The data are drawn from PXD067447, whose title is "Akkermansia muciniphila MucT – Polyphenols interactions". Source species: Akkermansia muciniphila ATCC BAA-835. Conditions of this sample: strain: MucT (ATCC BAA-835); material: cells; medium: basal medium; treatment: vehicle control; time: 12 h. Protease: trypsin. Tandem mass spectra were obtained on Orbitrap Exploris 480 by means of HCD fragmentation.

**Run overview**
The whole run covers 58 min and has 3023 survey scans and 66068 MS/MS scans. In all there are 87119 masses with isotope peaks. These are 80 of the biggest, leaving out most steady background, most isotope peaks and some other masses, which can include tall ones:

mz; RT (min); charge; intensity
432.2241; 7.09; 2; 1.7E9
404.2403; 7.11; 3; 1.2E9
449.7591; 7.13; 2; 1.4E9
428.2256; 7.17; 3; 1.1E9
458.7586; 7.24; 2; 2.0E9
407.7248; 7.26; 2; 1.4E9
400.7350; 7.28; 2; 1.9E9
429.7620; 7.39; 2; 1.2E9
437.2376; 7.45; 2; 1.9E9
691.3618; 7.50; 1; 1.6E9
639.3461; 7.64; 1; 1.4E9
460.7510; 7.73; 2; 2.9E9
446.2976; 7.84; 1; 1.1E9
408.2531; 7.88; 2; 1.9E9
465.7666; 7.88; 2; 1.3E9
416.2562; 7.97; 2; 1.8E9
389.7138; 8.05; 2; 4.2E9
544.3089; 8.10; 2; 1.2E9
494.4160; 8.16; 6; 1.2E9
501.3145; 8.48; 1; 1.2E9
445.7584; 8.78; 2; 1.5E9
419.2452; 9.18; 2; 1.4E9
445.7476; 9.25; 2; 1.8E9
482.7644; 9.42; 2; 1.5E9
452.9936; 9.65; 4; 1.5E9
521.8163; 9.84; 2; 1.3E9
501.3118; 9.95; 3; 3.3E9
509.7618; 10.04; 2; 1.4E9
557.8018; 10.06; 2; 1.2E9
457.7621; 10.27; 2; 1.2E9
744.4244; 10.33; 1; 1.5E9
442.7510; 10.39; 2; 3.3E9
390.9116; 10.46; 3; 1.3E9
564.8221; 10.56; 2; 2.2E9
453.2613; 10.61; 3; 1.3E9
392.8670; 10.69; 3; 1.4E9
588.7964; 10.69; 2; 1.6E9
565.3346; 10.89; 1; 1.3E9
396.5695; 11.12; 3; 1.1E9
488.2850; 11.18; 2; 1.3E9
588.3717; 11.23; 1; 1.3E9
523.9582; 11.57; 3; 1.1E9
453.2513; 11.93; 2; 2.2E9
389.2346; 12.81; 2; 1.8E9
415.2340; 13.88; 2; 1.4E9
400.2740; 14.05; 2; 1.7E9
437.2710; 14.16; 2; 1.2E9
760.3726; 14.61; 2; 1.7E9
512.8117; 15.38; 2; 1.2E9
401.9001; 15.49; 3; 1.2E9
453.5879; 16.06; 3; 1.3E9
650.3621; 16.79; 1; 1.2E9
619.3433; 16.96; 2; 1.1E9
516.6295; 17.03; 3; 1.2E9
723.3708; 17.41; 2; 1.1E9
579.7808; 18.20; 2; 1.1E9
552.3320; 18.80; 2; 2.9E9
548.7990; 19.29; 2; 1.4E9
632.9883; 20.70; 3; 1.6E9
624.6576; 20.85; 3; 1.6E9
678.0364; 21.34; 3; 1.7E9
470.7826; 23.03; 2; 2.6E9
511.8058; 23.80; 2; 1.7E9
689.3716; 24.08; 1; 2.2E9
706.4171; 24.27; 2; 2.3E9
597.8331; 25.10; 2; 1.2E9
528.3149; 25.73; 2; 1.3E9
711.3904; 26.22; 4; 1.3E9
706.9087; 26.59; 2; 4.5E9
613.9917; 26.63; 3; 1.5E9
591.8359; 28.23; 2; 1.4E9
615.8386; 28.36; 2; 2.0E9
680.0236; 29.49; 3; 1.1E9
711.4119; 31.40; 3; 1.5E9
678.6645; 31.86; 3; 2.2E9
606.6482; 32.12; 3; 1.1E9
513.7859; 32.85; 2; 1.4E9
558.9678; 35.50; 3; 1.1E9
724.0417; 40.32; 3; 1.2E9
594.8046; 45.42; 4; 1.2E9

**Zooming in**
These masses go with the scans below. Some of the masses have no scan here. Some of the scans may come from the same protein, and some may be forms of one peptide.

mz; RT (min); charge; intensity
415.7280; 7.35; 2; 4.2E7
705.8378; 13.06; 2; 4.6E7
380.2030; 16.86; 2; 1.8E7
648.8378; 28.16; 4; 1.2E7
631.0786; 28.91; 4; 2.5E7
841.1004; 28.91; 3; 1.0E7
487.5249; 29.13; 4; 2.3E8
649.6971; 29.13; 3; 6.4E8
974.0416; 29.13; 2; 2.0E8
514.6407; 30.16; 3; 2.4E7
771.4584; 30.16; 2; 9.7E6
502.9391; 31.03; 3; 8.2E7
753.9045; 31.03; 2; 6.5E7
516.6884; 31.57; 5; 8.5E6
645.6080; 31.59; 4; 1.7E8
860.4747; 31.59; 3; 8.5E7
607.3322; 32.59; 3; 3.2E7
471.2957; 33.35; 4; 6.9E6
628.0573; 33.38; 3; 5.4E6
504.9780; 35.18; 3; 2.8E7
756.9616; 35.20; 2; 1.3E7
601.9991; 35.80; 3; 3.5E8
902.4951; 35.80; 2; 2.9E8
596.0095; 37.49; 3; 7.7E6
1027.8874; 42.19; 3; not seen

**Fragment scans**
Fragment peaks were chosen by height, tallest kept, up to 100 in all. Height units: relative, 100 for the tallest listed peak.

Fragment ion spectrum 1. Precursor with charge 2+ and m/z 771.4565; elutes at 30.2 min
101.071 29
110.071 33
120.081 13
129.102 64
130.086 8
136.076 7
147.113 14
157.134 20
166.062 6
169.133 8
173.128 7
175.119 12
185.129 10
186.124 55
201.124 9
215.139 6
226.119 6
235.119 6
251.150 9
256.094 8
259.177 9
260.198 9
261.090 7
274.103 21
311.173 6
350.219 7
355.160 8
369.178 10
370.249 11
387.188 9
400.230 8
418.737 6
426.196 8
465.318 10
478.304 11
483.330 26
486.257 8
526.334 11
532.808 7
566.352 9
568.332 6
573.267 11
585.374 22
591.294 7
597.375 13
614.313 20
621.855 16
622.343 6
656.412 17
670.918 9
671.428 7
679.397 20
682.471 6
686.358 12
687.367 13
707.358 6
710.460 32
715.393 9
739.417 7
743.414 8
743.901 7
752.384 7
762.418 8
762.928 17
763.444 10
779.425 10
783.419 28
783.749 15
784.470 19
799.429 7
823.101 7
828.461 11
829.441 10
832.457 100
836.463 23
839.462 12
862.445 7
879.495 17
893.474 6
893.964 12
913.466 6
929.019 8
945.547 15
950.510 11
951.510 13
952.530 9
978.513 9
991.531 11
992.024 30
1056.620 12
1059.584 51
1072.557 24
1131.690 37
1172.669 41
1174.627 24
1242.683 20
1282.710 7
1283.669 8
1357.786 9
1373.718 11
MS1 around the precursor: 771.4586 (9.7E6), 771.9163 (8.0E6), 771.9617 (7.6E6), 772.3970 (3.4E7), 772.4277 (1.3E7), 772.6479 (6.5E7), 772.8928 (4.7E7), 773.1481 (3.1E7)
Top hit: AIGKINIPQEAFIK
How sure: 99%
Other candidates: none
Protein: Elongation factor 4 (lepA, B2UQX7)
Marked peaks: Imm-Q = 101.071; Imm-F = 120.081; y1-H2O+ = 129.102; y1-NH3+ = 130.086; y1+ = 147.113; a2+ = 157.134; b2+ = 185.129; y2+ = 260.198; int(PQE) = 355.160; b4+ = 370.249; int(PQEA) = 426.196; b5-H2O+ = 465.318; y4+ = 478.304; b5+ = 483.330; b10++ = 532.808; b11++ = 568.332; int(PQEAF) = 573.267; b6+ = 597.375; y12++ = 679.397; b7+ = 710.460; y7+ = 832.457; y8+ = 945.547; y9+ = 1059.584; y10+ = 1172.669; b12+ = 1282.710; y12+ = 1357.786

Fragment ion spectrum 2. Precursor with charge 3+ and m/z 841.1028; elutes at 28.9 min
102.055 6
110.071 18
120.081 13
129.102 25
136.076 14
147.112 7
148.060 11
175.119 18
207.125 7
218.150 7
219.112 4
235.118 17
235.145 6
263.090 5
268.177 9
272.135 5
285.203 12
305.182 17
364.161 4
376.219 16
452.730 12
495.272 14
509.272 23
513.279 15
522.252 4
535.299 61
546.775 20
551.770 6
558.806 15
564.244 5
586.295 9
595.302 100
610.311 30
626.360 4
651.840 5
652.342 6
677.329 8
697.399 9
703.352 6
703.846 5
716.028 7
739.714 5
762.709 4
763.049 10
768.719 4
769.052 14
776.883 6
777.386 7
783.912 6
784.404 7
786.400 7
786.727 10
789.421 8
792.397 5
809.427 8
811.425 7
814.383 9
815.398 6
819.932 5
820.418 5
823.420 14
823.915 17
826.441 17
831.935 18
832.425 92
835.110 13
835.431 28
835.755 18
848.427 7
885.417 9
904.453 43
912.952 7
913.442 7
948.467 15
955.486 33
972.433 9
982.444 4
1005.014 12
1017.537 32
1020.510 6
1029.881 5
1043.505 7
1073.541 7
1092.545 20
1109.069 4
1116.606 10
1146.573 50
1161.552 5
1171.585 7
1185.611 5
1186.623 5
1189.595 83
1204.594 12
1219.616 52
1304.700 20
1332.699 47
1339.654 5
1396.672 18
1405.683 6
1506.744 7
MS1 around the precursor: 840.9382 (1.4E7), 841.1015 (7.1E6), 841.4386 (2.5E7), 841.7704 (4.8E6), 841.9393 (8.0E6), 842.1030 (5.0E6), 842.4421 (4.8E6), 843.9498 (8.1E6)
Top hit: VYRQLEDIVCIPHEEAIHASAK
How sure: 99%
Other candidates: none
Protein: Elongation factor 4 (lepA, B2UQX7)
Marked peaks: Imm-E = 102.055; Imm-H = 110.071; y1-H2O+ = 129.102; Imm-Y = 136.076; y1+ = 147.112; int(PH-CO) = 207.125; y2+ = 218.150; int(PH) = 235.118; a2+ = 235.145; y3+ = 305.182; int(PHE) = 364.161; y4+ = 376.219; b7++ = 452.730; y5-H2O+ = 495.272; b8++ = 509.272; y5+ = 513.279; y10++ = 546.775; b9++ = 558.806; int(PHEEA) = 564.244; y11-H2O++ = 586.295; y11++ = 595.302; b10++ = 610.311; y6+ = 626.360; y12++ = 651.840; y12++ 13C = 652.342; int(PHEEAI) = 677.329; y7+ = 697.399; y13++ = 703.352; b13++ = 783.912; b6+ = 789.421; y15++ = 809.427; y8+ = 826.441; parent-NH3+++ = 835.431; b14++ = 848.427; b7+ = 904.453; b15++ = 912.952; b16++ = 948.467; y9+ = 955.486; b17++ = 1005.014; b8+ = 1017.537; b18++ = 1073.541; y10+ = 1092.545; b19++ = 1109.069; b9+ = 1116.606; y11-H2O+ = 1171.585; y11+ = 1189.595; b10+ = 1219.616; a11+ = 1304.700; b11+ = 1332.699; y13+ = 1405.683

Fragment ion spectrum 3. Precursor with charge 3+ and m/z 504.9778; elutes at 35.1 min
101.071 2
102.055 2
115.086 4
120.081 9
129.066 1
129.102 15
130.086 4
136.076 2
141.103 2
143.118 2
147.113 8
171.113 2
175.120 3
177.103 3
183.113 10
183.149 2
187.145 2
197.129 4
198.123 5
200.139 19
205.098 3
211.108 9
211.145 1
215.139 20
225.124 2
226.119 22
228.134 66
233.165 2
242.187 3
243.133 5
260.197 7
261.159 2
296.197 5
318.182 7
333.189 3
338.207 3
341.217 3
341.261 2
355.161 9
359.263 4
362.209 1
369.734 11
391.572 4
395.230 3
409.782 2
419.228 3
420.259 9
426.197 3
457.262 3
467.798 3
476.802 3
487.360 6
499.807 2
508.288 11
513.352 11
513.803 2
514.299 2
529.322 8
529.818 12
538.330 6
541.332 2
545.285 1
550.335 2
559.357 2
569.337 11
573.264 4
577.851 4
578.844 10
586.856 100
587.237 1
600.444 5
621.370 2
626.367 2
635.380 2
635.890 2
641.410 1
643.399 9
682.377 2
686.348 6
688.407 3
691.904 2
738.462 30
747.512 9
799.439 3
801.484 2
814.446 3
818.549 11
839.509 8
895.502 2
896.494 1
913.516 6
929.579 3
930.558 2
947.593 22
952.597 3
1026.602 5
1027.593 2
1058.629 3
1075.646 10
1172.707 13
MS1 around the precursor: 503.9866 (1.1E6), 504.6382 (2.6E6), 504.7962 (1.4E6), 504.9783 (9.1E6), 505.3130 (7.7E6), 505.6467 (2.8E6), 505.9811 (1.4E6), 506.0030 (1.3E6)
Top hit: INIPQEAFIKVLK
How sure: 99%
Other candidates: none
Protein: Elongation factor 4 (lepA, B2UQX7)
Marked peaks: Imm-Q = 101.071; Imm-E = 102.055; Imm-F = 120.081; y1-H2O+ = 129.102; y1-NH3+ = 130.086; y1+ = 147.113; int(IP-CO) = 183.149; int(PQ-CO) = 198.123; a2+ = 200.139; b2-NH3+ = 211.108; int(IP) = 211.145; int(PQ) = 226.119; b2+ = 228.134; int(FI-CO) = 233.165; y2-H2O+ = 242.187; y2+ = 260.197; int(FI) = 261.159; b3+ = 341.217; int(PQE) = 355.161; y3+ = 359.263; y10+++ = 391.572; y7++ = 409.782; b4-H2O+ = 420.259; int(PQEA) = 426.197; y4+ = 487.360; y9-H2O++ = 529.322; y9-NH3++ = 529.818; y9++ = 538.330; int(PQEAF) = 573.264; y10-H2O++ = 577.851; y10++ = 586.856; y5+ = 600.444; y11++ = 643.399; int(PQEAFI) = 686.348; y12-NH3++ = 691.904; y6+ = 747.512; y7+ = 818.549; y8-H2O+ = 929.579; y8-NH3+ = 930.558; y8+ = 947.593; y9-NH3+ = 1058.629; y9+ = 1075.646; y10+ = 1172.707

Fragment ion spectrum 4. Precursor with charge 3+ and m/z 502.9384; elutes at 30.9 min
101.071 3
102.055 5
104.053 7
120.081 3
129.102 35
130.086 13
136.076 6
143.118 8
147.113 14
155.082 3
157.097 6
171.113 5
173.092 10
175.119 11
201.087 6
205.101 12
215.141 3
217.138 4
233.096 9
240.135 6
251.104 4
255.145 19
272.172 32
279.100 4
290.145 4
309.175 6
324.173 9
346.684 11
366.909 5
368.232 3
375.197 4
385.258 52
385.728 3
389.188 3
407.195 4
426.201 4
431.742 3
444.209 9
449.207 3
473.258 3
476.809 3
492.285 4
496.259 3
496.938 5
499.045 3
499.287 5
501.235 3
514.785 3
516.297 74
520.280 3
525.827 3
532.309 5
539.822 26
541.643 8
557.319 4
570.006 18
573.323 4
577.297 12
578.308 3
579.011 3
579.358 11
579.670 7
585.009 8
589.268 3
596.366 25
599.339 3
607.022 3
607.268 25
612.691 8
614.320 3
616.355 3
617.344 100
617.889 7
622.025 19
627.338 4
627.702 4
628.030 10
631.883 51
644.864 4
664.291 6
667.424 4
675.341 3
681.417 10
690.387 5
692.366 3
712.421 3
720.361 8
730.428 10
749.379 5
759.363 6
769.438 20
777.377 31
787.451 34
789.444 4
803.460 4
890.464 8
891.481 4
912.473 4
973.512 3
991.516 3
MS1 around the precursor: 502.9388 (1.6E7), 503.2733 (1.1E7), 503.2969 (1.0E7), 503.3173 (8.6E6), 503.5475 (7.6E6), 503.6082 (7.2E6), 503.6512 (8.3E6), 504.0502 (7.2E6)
Top hit: AEKDYIGLTMLPR
How sure: 99%
Other candidates: none
Protein: Small ribosomal subunit protein uS14 (rpsN, B2UP25)
Marked peaks: Imm-E = 102.055; Imm-M = 104.053; Imm-Y = 136.076; int(IG-CO) = 143.118; int(IG) = 171.113; a2+ = 173.092; y1+ = 175.119; b2+ = 201.087; int(TM-CO) = 205.101; int(LT) = 215.141; int(TM) = 233.096; int(DY-CO) = 251.104; y2-NH3+ = 255.145; y2+ = 272.172; int(DY) = 279.100; y5++ = 309.175; y3-NH3+ = 368.232; y3+ = 385.258; b7++ = 389.188; int(KDY) = 407.195; b4-H2O+ = 426.201; b4+ = 444.209; b9++ = 496.259; parent-H2O+++ = 496.938; y4+ = 516.297; int(KDYI) = 520.280; y9++ = 532.309; b5-H2O+ = 589.268; y5-H2O+ = 599.339; b5+ = 607.268; y5+ = 617.344; y11-H2O++ = 644.864; a6+ = 692.366; y6-H2O+ = 712.421; b6+ = 720.361; y6+ = 730.428; a7+ = 749.379; b7-H2O+ = 759.363; y7-H2O+ = 769.438; b7+ = 777.377; y7+ = 787.451; b8+ = 890.464; b9+ = 991.516

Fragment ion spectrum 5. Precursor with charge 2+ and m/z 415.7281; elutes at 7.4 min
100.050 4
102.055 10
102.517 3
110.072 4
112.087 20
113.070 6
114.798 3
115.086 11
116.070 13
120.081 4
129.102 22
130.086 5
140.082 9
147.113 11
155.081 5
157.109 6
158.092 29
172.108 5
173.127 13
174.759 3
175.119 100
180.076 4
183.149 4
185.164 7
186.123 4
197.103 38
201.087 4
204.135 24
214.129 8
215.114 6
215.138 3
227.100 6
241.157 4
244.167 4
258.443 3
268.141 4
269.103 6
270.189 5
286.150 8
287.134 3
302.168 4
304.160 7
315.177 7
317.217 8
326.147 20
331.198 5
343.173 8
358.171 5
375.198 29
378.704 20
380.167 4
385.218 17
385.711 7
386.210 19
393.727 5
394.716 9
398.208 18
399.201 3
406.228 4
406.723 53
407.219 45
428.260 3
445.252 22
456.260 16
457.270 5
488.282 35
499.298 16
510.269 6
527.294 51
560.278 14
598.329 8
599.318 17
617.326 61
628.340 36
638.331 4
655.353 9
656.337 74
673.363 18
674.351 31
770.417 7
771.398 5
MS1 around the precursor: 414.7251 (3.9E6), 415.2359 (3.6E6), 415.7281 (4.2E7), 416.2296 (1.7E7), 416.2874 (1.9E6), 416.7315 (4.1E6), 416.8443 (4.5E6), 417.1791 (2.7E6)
Top hit: GRELAER
How sure: 99%
Other candidates: none
Protein: Elongation factor 4 (lepA, B2UQX7)
Marked peaks: Imm-E = 102.055; Imm-R-NH3 = 112.087; y1-H2O+ = 157.109; y1-NH3+ = 158.092; y1+ = 175.119; b2-NH3+ = 197.103; int(AE) = 201.087; b2+ = 214.129; y2-H2O+ = 286.150; y2-NH3+ = 287.134; y2+ = 304.160; a3+ = 315.177; b3-NH3+ = 326.147; b3+ = 343.173; y3-NH3+ = 358.171; y3+ = 375.198; y6-NH3++ = 378.704; parent-H2O++ = 406.723; parent-NH3++ = 407.219; a4+ = 428.260; b4+ = 456.260; y4+ = 488.282; a5+ = 499.298; b5-NH3+ = 510.269; b5+ = 527.294; y5-H2O+ = 599.318; y5+ = 617.326; a6+ = 628.340; b6-H2O+ = 638.331; b6+ = 656.337

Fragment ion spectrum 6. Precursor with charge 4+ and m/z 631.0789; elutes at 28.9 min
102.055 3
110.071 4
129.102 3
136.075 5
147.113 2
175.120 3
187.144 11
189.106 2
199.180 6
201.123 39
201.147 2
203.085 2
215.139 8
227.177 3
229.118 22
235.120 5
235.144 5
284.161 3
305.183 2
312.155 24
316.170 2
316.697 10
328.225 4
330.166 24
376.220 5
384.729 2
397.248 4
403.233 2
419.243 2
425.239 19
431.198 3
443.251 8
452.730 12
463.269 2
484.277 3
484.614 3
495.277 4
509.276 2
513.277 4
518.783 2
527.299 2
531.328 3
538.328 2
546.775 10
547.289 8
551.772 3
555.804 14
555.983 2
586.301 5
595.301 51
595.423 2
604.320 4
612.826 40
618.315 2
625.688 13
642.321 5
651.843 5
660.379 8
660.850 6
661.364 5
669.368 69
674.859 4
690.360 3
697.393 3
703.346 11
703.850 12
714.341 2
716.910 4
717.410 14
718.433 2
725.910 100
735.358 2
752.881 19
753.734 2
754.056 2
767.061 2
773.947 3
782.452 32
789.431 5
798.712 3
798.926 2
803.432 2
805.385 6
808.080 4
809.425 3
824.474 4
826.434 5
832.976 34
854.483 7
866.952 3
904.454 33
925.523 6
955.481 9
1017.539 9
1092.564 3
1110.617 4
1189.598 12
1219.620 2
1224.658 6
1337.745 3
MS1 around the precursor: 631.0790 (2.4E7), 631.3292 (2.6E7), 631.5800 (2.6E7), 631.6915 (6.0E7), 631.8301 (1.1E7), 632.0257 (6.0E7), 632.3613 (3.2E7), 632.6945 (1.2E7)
The same neutral mass as scan 2, at another charge and at about the same time. Recurring here: scan 2's y9+, y10+, y10++, y11+, y11++, y12++, y13++ and y15++.
Top hit: VYRQLEDIVCIPHEEAIHASAK
How sure: 99%
Other candidates: none
Protein: Elongation factor 4 (lepA, B2UQX7)
Marked peaks: Imm-E = 102.055; Imm-H = 110.071; y1-H2O+ = 129.102; Imm-Y = 136.075; y1+ = 147.113; y2-NH3+ = 201.123; a2+ = 235.144; y3+ = 305.183; int(IVC) = 316.170; y4+ = 376.220; b3+ = 419.243; int(DIVC) = 431.198; b7++ = 452.730; y5-H2O+ = 495.277; b8++ = 509.276; y5+ = 513.277; y10++ = 546.775; b4+ = 547.289; y11-H2O++ = 586.301; y11++ = 595.301; y12++ = 651.843; b5+ = 660.379; y7+ = 697.393; y13++ = 703.346; y13++ 13C = 703.850; y14++ = 752.881; y20+++ = 753.734; b6+ = 789.431; y21+++ = 808.080; y15++ = 809.425; y8+ = 826.434; y16++ = 866.952; b7+ = 904.454; y9+ = 955.481; b8+ = 1017.539; y10+ = 1092.564; y11+ = 1189.598; b10+ = 1219.620
Probably mixed in: DLTIIINGQAHSVKVER [z=3] - y1+ = 175.120; b2+ = 229.118; b3+ = 330.166; y3+ = 403.233; b4+ = 443.251; y4+ = 531.328; y7+ = 854.483; y8+ = 925.523

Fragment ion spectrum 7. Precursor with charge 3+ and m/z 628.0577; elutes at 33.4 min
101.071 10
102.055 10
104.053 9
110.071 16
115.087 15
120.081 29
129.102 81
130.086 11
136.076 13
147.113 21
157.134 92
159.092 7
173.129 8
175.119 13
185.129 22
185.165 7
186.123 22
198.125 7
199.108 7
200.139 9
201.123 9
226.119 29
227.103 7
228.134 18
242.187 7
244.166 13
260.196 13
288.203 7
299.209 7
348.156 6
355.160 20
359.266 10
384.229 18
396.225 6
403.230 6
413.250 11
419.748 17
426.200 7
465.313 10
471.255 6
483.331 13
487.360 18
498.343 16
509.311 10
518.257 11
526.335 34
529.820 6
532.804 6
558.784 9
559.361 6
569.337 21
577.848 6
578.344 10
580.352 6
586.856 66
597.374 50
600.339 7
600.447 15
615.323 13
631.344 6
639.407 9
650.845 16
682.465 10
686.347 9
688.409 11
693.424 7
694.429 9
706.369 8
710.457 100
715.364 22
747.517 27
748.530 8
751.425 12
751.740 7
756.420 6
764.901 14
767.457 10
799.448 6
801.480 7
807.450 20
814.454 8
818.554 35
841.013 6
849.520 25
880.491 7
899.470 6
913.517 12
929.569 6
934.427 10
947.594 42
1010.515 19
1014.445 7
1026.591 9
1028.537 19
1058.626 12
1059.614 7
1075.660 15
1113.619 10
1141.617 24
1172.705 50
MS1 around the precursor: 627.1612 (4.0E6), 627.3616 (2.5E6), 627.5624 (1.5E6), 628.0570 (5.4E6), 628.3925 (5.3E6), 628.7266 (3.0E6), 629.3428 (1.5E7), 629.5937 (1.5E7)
Relative to scan 1, the neutral mass is about 340.25 Da heavier. Shared peaks include that scan's b2+, b5+, b6+, b7+, b10++, y1+ and y2+. Shifted by that mass, divided by the ion's charge: scan 1's y4+ to 818.554 (y7+ here), y7+ to 1172.705 (y10+ here), y12++ to 849.520 (y15++ here).
Top hit: AIGKINIPQEAFIKVLK
How sure: 99%
Other candidates: none
Protein: Elongation factor 4 (lepA, B2UQX7)
Marked peaks: Imm-Q = 101.071; Imm-E = 102.055; Imm-F = 120.081; y1-H2O+ = 129.102; y1-NH3+ = 130.086; y1+ = 147.113; a2+ = 157.134; b2+ = 185.129; int(GK) = 186.123; int(PQ-CO) = 198.125; int(IN-CO) = 200.139; int(PQ) = 226.119; int(IN) = 228.134; y2-H2O+ = 242.187; y2+ = 260.196; int(IGK) = 299.209; int(EAF) = 348.156; int(PQE) = 355.160; y3+ = 359.266; int(GKIN) = 413.250; int(PQEA) = 426.200; b5-H2O+ = 465.313; b5+ = 483.331; y4+ = 487.360; y9-NH3++ = 529.820; b10++ = 532.804; y10-H2O++ = 577.848; y10-NH3++ = 578.344; b6-NH3+ = 580.352; y10++ = 586.856; b6+ = 597.374; y5+ = 600.447; a7+ = 682.465; int(PQEAFI) = 686.347; b7-NH3+ = 693.424; b7+ = 710.457; y6+ = 747.517; y7+ = 818.554; y15-NH3++ = 841.013; y15++ = 849.520; y8-H2O+ = 929.569; y8+ = 947.594; y9-NH3+ = 1058.626; y9+ = 1075.660; y10+ = 1172.705

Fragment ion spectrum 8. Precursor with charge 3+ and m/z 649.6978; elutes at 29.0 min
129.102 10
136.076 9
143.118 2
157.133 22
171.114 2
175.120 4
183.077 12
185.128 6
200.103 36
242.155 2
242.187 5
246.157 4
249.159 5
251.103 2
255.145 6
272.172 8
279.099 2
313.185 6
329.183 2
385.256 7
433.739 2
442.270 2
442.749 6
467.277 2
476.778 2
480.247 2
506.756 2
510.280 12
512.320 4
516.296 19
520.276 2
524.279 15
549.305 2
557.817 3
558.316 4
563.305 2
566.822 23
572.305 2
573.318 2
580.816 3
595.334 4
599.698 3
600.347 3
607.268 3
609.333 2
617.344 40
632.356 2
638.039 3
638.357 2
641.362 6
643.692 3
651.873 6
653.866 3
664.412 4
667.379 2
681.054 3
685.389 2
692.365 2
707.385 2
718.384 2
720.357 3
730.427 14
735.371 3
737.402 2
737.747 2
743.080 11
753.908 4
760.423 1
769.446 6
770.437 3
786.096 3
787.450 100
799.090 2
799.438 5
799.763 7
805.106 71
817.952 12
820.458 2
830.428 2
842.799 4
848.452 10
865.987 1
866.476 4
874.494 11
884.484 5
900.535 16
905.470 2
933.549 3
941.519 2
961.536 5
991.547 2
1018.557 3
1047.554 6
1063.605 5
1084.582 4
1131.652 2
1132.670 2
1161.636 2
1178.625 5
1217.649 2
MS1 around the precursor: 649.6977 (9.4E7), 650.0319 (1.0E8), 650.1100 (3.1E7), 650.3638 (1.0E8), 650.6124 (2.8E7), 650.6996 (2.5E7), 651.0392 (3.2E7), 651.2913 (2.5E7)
Against scan 4, the neutral mass is about 440.28 Da heavier. The peaks in common include that scan's y1+, y2+, y3+, y4+, y5+, y6+ and y7+. Moved by the same mass, divided by the ion's charge: that scan's b2+ to 641.362 (b6+ here), b4+ to 884.484 (b8+ here), b5+ to 1047.554 (b9+ here), b7+ to 1217.649 (b11+ here), b7++ to 609.333 (b11++ here).
Top hit: AQLKAEKDYIGLTMLPR
How sure: 99%
Other candidates: none
Protein: Small ribosomal subunit protein uS14 (rpsN, B2UP25)
Marked peaks: Imm-Y = 136.076; int(IG-CO) = 143.118; int(IG) = 171.114; y1+ = 175.120; b2-NH3+ = 183.077; b2+ = 200.103; int(LK) = 242.187; int(DY-CO) = 251.103; y2-NH3+ = 255.145; y2+ = 272.172; int(DY) = 279.099; b3+ = 313.185; int(KAE) = 329.183; y3+ = 385.256; b8-H2O++ = 433.739; b8++ = 442.749; b5+ = 512.320; y4+ = 516.296; int(KDYI) = 520.276; b9++ = 524.279; b10-NH3++ = 572.305; b10++ = 580.816; b11++ = 609.333; y5+ = 617.344; b6+ = 641.362; parent-H2O+++ = 643.692; y11++ = 653.866; b13-H2O++ = 707.385; y12++ = 718.384; y6+ = 730.427; y13++ = 753.908; y7+ = 787.450; y14++ = 817.952; y15-NH3++ = 865.987; b8-H2O+ = 866.476; y15++ = 874.494; b8+ = 884.484; y8+ = 900.535; b9+ = 1047.554; y9+ = 1063.605; y10+ = 1178.625; b11+ = 1217.649

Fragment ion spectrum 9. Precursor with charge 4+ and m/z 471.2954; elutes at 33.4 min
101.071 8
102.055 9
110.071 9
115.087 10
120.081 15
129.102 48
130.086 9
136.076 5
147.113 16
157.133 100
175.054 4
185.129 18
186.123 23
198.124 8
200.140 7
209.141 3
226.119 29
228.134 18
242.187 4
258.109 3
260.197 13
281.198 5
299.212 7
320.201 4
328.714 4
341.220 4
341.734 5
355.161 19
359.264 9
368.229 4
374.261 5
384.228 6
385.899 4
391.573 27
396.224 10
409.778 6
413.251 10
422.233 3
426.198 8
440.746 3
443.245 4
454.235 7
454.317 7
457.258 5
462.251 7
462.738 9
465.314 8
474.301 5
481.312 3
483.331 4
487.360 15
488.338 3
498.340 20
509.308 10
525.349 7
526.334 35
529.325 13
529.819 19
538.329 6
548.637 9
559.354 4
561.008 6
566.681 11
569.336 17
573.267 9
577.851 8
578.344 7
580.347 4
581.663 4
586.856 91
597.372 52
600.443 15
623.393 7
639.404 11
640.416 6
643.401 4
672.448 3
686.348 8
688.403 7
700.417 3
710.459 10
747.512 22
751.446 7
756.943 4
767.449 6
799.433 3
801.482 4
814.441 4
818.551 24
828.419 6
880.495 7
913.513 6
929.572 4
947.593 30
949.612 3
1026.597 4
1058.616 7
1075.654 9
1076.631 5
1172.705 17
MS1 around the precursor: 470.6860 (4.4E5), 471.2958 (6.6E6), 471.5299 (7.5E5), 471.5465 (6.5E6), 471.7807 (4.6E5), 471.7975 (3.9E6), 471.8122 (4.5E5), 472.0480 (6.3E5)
Same neutral mass as scan 7, at another charge and at about the same time. The peaks in common include that scan's y4+, y5+, y6+, y7+, y8+, y9+, y10+ and y10++.
Top hit: AIGKINIPQEAFIKVLK
How sure: 99%
Other candidates: none
Protein: Elongation factor 4 (lepA, B2UQX7)
Marked peaks: Imm-Q = 101.071; Imm-E = 102.055; Imm-F = 120.081; y1-H2O+ = 129.102; y1-NH3+ = 130.086; y1+ = 147.113; a2+ = 157.133; b2+ = 185.129; int(GK) = 186.123; int(PQ-CO) = 198.124; int(IN-CO) = 200.140; int(PQ) = 226.119; int(IN) = 228.134; y2-H2O+ = 242.187; int(QE) = 258.109; y2+ = 260.197; int(INI) = 341.220; int(PQE) = 355.161; y3+ = 359.264; y6++ = 374.261; y10+++ = 391.573; y7++ = 409.778; int(GKIN) = 413.251; int(PQEA) = 426.198; b5-H2O+ = 465.314; y8++ = 474.301; b5+ = 483.331; y4+ = 487.360; y9-H2O++ = 529.325; y9-NH3++ = 529.819; y9++ = 538.329; y15+++ = 566.681; int(PQEAF) = 573.267; y10-H2O++ = 577.851; y10-NH3++ = 578.344; b6-NH3+ = 580.347; y10++ = 586.856; b6+ = 597.372; y5+ = 600.443; y11++ = 643.401; int(PQEAFI) = 686.348; y12++ = 700.417; b7+ = 710.459; y6+ = 747.512; y7+ = 818.551; y8+ = 947.593; y9-NH3+ = 1058.616; y9+ = 1075.654; y10+ = 1172.705

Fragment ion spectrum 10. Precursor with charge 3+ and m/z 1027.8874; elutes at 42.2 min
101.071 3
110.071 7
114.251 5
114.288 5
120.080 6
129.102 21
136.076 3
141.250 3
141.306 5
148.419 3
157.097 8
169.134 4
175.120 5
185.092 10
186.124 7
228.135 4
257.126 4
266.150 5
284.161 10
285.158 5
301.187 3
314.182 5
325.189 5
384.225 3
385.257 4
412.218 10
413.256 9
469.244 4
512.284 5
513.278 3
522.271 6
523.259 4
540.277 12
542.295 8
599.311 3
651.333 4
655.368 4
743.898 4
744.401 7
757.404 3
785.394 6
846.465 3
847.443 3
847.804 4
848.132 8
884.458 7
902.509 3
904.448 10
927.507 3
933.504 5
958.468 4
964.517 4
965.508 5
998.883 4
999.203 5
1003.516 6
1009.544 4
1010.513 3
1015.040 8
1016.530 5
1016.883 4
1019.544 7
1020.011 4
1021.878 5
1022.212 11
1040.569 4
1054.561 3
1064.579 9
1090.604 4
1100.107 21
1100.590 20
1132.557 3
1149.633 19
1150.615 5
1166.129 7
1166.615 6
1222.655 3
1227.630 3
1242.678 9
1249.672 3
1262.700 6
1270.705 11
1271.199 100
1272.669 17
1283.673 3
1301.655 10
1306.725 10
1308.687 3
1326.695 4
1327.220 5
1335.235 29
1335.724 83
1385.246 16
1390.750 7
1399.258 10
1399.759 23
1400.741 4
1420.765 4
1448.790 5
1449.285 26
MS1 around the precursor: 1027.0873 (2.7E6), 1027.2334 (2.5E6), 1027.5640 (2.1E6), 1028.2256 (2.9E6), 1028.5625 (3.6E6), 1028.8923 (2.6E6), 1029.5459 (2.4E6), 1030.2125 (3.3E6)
Top hit: none found
Several fragments fit a peptide of similar m/z: GKGAVEGWVAVVRPGNILFEVGGVTESQAR [z=3] - y1+ = 175.120; b2+ = 186.124; b4+ = 314.182; b6+ = 542.295; b7+ = 599.311; b8+ = 785.394; b9+ = 884.458; y9+ = 904.448; y10+ = 1003.516; b11+ = 1054.561; y11+ = 1132.557

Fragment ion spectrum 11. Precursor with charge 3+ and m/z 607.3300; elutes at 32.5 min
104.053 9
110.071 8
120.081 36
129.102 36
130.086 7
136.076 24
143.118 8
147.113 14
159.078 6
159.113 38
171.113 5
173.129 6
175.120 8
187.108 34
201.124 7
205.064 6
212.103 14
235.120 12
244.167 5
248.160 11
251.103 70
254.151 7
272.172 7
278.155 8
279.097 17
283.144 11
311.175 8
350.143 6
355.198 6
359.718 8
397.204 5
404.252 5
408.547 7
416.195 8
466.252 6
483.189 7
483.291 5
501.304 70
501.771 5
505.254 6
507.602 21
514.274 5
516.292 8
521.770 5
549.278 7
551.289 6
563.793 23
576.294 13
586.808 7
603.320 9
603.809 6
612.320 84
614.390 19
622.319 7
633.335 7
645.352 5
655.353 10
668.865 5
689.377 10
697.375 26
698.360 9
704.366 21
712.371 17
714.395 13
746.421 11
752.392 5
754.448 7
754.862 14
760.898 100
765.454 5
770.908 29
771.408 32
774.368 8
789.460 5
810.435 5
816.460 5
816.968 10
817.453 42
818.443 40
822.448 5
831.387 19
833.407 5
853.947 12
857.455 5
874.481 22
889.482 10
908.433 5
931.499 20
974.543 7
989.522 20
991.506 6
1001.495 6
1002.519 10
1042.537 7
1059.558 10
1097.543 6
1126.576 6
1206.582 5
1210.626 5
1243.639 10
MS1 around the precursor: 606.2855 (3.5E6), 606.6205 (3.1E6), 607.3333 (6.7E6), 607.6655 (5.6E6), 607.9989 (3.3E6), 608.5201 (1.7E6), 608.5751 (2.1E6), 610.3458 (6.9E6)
Top hit: ISFRELANAGM[+15.9949]IPGVTK
How sure: 99%
Other candidates: none
Protein: Small ribosomal subunit protein uS14 (rpsN, B2UP25)
Marked peaks: Imm-M = 104.053; Imm-F = 120.081; y1-H2O+ = 129.102; y1-NH3+ = 130.086; y1+ = 147.113; a2+ = 173.129; b2+ = 201.124; y2+ = 248.160; int(PGV) = 254.151; int(PGVT) = 355.198; y4+ = 404.252; b8++ = 466.252; y5-H2O+ = 483.291; y5+ = 501.304; b9++ = 501.771; b10-NH3++ = 521.770; y6+ = 614.390; b5+ = 633.335; b6+ = 746.421; y8-CH4SO+ = 754.448; a7+ = 789.460; y15++ = 810.435; b7+ = 817.453; y8+ = 818.443; y16++ = 853.947; y9+ = 889.482; b8+ = 931.499; b10-NH3+ = 1042.537; b10+ = 1059.558; b11+ = 1206.582
Probably mixed in: KDIFAELGLGGDDDKPK [z=3] - y2+ = 244.167; b6+ = 704.366; y7+ = 774.368; y8+ = 831.387; y10+ = 1001.495

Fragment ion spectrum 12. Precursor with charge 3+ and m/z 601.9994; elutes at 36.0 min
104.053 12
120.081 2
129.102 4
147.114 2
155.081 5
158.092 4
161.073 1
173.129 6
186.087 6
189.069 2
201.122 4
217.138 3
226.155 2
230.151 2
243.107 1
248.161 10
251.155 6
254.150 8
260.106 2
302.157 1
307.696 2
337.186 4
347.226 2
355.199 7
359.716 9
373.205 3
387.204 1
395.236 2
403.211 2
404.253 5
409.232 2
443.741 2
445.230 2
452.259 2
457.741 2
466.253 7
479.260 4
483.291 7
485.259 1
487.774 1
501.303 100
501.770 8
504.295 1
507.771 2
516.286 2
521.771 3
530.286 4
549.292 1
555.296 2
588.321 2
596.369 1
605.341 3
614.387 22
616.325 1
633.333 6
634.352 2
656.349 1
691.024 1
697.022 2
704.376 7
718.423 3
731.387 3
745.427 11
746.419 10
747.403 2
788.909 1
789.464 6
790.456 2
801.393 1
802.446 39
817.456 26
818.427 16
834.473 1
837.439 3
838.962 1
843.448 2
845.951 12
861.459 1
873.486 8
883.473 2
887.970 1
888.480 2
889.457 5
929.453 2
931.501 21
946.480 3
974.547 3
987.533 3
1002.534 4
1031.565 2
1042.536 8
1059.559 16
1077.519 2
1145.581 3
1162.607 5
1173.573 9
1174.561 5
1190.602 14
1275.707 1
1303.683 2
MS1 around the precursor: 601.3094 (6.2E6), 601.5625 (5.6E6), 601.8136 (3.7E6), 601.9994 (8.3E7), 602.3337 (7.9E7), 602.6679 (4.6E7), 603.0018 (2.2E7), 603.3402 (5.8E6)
Compared with scan 11, the neutral mass is about 15.99 Da lighter. The peaks in common include that scan's b8++, b9++, b10+, y1+, y2+, y4+, y5+ and y6+. Moved by the same mass, divided by the ion's charge: scan 11's b11+ to 1190.602, y8+ to 802.446, y9+ to 873.486, y16++ to 845.951.
Top hit: ISFRELANAGMIPGVTK
How sure: 99%
Other candidates: none
Protein: Small ribosomal subunit protein uS14 (rpsN, B2UP25)
Marked peaks: Imm-M = 104.053; Imm-F = 120.081; y1-H2O+ = 129.102; y1+ = 147.114; int(PG) = 155.081; int(AN-CO) = 158.092; int(GM-CO) = 161.073; a2+ = 173.129; int(AN) = 186.087; int(GM) = 189.069; b2+ = 201.122; y2-H2O+ = 230.151; int(NAG) = 243.107; y2+ = 248.161; y5++ = 251.155; int(PGV) = 254.150; int(AGM) = 260.106; y6++ = 307.696; y3+ = 347.226; int(PGVT) = 355.199; y4+ = 404.253; b7++ = 409.232; b8-NH3++ = 457.741; b8++ = 466.253; y5-H2O+ = 483.291; y10-H2O++ = 485.259; y5+ = 501.303; b9++ = 501.770; b4+ = 504.295; b10-NH3++ = 521.771; b10++ = 530.286; y6-H2O+ = 596.369; a5+ = 605.341; y6+ = 614.387; b5+ = 633.333; a6+ = 718.423; y7+ = 745.427; b6+ = 746.419; a7+ = 789.464; y8+ = 802.446; b7+ = 817.456; y16-NH3++ = 837.439; y16++ = 845.951; y9+ = 873.486; b8+ = 931.501; a9+ = 974.547; y10+ = 987.533; b9+ = 1002.534; a10+ = 1031.565; b10-NH3+ = 1042.536; b10+ = 1059.559; a11+ = 1162.607; b11-NH3+ = 1173.573; b11+ = 1190.602; b12+ = 1303.683

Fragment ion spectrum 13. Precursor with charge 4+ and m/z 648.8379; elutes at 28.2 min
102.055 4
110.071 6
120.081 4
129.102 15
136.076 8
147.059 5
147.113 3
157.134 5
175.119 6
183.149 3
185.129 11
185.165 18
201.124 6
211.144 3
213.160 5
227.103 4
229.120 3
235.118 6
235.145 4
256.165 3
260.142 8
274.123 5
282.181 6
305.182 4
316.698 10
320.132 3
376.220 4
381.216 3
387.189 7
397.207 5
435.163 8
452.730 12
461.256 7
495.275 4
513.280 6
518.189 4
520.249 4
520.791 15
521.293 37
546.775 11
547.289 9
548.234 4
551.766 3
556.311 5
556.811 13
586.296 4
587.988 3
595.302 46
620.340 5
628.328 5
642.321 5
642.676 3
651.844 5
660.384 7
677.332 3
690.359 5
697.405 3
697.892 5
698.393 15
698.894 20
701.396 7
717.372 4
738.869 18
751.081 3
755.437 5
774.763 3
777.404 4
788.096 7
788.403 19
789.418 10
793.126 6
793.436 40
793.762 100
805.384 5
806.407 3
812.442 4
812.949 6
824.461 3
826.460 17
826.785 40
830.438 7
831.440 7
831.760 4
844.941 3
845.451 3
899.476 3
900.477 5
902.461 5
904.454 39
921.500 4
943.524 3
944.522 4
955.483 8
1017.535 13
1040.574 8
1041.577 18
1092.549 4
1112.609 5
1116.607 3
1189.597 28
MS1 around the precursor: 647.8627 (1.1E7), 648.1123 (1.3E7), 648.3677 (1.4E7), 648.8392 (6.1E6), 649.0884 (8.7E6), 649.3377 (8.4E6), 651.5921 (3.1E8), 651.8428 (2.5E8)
Relative to scan 2, this peptide measures about 71.04 Da heavier. Recurring here: that scan's y5+, y7+, y9+, y10+, y10++, y11+, y11++ and y12++. Moved by the same mass, divided by the ion's charge: that scan's y13++ to 738.869, y15++ to 844.941.
Top hit: VYRQLEDIVC[+71.0371]IPHEEAIHASAK
How sure: 90%
Other candidates: none
Protein: Elongation factor 4 (lepA, B2UQX7)
Marked peaks: Imm-E = 102.055; Imm-H = 110.071; y1-H2O+ = 129.102; Imm-Y = 136.076; y1+ = 147.113; y2-NH3+ = 201.124; a2+ = 235.145; y3+ = 305.182; y4+ = 376.220; y11+++ = 397.207; b7++ = 452.730; y5+ = 513.280; y10++ = 546.775; y11-H2O++ = 586.296; y11++ = 595.302; y12++ = 651.844; b5+ = 660.384; y7+ = 697.405; y13++ = 738.869; y20+++ = 777.404; y14++ = 788.403; b6+ = 789.418; y21+++ = 831.760; y15++ = 844.941; y16++ = 902.461; b7+ = 904.454; y9+ = 955.483; b8+ = 1017.535; y10+ = 1092.549; b9+ = 1116.607; y11+ = 1189.597

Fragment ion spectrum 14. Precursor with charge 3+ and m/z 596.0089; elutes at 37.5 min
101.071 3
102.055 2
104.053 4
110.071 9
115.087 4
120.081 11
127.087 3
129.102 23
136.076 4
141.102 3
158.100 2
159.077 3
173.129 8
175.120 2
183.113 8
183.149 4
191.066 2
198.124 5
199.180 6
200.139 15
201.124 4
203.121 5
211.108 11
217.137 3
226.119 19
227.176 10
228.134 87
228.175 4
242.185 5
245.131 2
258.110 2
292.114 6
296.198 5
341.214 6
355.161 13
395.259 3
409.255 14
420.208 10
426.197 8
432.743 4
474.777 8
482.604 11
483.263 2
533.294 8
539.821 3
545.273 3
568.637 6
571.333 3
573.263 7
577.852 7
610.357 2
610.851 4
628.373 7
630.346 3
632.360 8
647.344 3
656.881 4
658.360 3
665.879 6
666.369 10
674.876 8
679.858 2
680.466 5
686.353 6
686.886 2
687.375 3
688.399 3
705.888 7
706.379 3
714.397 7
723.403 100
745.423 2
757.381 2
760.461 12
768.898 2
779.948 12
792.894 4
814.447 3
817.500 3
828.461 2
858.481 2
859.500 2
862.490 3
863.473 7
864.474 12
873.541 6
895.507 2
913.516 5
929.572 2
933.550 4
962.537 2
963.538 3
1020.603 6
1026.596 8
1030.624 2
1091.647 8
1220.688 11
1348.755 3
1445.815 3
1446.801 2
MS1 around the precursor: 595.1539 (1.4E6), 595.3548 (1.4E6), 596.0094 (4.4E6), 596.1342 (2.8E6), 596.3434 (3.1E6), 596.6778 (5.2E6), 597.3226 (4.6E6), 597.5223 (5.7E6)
Against scan 3, this peptide measures about 273.09 Da heavier. Shared peaks include that scan's b2+ and b3+. Shifted by that mass: scan 3's y1+ to 420.208 (y4+ here), y2+ to 533.294 (y5+ here), y3+ to 632.360 (y6+ here), y4+ to 760.461 (y7+ here), y5+ to 873.541 (y8+ here).
Top hit: INIPQEAFIKVLKTGD
How sure: 99%
Other candidates: none
Protein: Elongation factor 4 (lepA, B2UQX7)
Marked peaks: Imm-Q = 101.071; Imm-E = 102.055; Imm-F = 120.081; int(TG) = 159.077; y2+ = 191.066; int(PQ-CO) = 198.124; a2+ = 200.139; b2-NH3+ = 211.108; int(PQ) = 226.119; b2+ = 228.134; int(IK) = 242.185; int(QE) = 258.110; y3+ = 292.114; b3+ = 341.214; int(PQE) = 355.161; y4+ = 420.208; int(PQEA) = 426.197; y13+++ = 482.604; y5+ = 533.294; int(PQEAF) = 573.263; y11++ = 610.851; y6+ = 632.360; y12-H2O++ = 665.879; y12-NH3++ = 666.369; y12++ = 674.876; int(PQEAFI) = 686.353; y13-H2O++ = 714.397; y13++ = 723.403; y7+ = 760.461; y14++ = 779.948; y15-NH3++ = 828.461; y8+ = 873.541; y9+ = 1020.603; y10+ = 1091.647; y11+ = 1220.688; y12+ = 1348.755; y13+ = 1445.815

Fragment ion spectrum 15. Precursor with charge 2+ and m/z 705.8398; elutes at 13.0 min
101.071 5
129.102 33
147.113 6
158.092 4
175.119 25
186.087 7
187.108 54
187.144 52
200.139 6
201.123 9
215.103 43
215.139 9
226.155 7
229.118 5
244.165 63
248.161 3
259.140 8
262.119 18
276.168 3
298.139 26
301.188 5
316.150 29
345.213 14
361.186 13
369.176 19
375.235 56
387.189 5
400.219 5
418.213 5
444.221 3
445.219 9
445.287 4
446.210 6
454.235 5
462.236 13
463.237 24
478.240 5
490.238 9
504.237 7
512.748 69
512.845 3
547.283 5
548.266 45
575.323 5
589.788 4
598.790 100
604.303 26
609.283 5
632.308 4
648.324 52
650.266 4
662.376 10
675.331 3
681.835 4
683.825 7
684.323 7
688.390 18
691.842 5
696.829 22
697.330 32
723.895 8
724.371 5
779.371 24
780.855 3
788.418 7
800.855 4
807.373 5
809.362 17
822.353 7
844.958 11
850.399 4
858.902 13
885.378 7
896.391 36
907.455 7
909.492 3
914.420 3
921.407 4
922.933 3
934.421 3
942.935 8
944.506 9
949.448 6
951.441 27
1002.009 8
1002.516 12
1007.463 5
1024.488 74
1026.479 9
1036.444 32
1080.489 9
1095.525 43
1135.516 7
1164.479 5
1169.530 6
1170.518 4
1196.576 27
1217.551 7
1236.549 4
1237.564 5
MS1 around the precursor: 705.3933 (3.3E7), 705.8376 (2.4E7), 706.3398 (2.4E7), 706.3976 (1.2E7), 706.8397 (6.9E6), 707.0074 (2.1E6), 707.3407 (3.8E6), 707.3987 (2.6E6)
Top hit: unassigned

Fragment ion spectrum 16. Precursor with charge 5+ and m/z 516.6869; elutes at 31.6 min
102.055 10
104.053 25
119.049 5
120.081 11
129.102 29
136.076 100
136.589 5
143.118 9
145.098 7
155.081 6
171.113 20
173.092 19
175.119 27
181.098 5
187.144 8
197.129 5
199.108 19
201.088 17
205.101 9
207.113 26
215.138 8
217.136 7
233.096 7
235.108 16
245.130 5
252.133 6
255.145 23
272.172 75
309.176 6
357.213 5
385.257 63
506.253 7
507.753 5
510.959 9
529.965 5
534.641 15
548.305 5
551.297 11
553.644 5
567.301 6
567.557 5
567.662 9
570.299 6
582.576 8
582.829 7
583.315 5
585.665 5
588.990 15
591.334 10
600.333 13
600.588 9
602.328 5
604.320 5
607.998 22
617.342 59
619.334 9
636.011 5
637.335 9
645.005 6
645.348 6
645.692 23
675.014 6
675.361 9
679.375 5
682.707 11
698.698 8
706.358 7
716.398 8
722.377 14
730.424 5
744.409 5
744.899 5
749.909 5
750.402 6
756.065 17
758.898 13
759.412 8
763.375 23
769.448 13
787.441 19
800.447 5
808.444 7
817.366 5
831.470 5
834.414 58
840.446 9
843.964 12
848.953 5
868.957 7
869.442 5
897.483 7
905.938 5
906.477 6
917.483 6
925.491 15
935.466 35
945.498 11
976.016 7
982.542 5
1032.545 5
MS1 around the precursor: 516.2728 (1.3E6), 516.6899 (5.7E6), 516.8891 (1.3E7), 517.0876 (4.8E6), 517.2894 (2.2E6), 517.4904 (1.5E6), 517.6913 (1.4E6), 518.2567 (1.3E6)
Relative to scan 8, this peptide measures about 632.33 Da heavier. Recurring here: scan 8's y1+, y2+, y3+, y5+, y6+ and y7+. Moved by the same mass, divided by the ion's charge: scan 8's b3+ to 945.498 (b8+ here), b8++ to 758.898 (b13++ here), b9++ to 840.446 (b14++ here), b11++ to 925.491 (b16++ here).
Top hit: YAELRAQLKAEKDYIGLTMLPR
How sure: 99%
Other candidates: none
Protein: Small ribosomal subunit protein uS14 (rpsN, B2UP25)
Marked peaks: Imm-E = 102.055; Imm-M = 104.053; Imm-Y = 136.076; y2++ = 136.589; int(IG-CO) = 143.118; int(IG) = 171.113; int(AE-CO) = 173.092; y1+ = 175.119; int(LT-CO) = 187.144; int(LT-H2O) = 197.129; int(AE) = 201.088; int(TM-CO) = 205.101; a2+ = 207.113; int(LT) = 215.138; int(ML-CO) = 217.136; int(TM) = 233.096; b2+ = 235.108; int(ML) = 245.130; y2-NH3+ = 255.145; y2+ = 272.172; y5++ = 309.176; y3+ = 385.257; y5+ = 617.342; y11-NH3++ = 645.348; y6+ = 730.424; y13-H2O++ = 744.899; b13-H2O++ = 749.909; b13-NH3++ = 750.402; b13++ = 758.898; y7-H2O+ = 769.448; y7+ = 787.441; b14++ = 840.446; b16++ = 925.491; b8+ = 945.498; b18++ = 1032.545

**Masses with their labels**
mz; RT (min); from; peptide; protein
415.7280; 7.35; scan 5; GRELAER; lepA
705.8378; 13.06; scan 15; unassigned; -
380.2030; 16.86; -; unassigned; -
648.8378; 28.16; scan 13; VYRQLEDIVC[+71.0371]IPHEEAIHASAK; lepA
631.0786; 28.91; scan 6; VYRQLEDIVCIPHEEAIHASAK; lepA
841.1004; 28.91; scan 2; VYRQLEDIVCIPHEEAIHASAK; lepA
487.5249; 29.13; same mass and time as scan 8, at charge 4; AQLKAEKDYIGLTMLPR; rpsN
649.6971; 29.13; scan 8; AQLKAEKDYIGLTMLPR; rpsN
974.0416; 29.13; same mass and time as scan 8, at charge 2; AQLKAEKDYIGLTMLPR; rpsN
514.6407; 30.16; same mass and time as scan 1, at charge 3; AIGKINIPQEAFIK; lepA
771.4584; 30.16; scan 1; AIGKINIPQEAFIK; lepA
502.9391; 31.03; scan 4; AEKDYIGLTMLPR; rpsN
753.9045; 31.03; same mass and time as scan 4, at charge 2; AEKDYIGLTMLPR; rpsN
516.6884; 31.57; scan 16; YAELRAQLKAEKDYIGLTMLPR; rpsN
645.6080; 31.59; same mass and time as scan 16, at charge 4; YAELRAQLKAEKDYIGLTMLPR; rpsN
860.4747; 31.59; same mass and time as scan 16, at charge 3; YAELRAQLKAEKDYIGLTMLPR; rpsN
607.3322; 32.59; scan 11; ISFRELANAGM[+15.9949]IPGVTK; rpsN
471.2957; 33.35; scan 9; AIGKINIPQEAFIKVLK; lepA
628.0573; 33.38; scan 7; AIGKINIPQEAFIKVLK; lepA
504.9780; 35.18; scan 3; INIPQEAFIKVLK; lepA
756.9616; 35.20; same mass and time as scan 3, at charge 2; INIPQEAFIKVLK; lepA
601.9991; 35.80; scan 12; ISFRELANAGMIPGVTK; rpsN
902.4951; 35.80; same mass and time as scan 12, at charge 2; ISFRELANAGMIPGVTK; rpsN
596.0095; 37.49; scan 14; INIPQEAFIKVLKTGD; lepA
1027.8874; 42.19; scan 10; unassigned; -

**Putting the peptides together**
- Scans 1, 2, 3, 5, 6, 7, 9, 13 and 14: 6 peptides of Elongation factor 4 (lepA, B2UQX7). These scans cover residues 145-166, 511-517 and 580-599 of its 599 residues.
- Scans 4, 8, 11, 12 and 16: 4 peptides of Small ribosomal subunit protein uS14 (rpsN, B2UP25). These scans cover residues 20-41 and 70-86 of its 89 residues.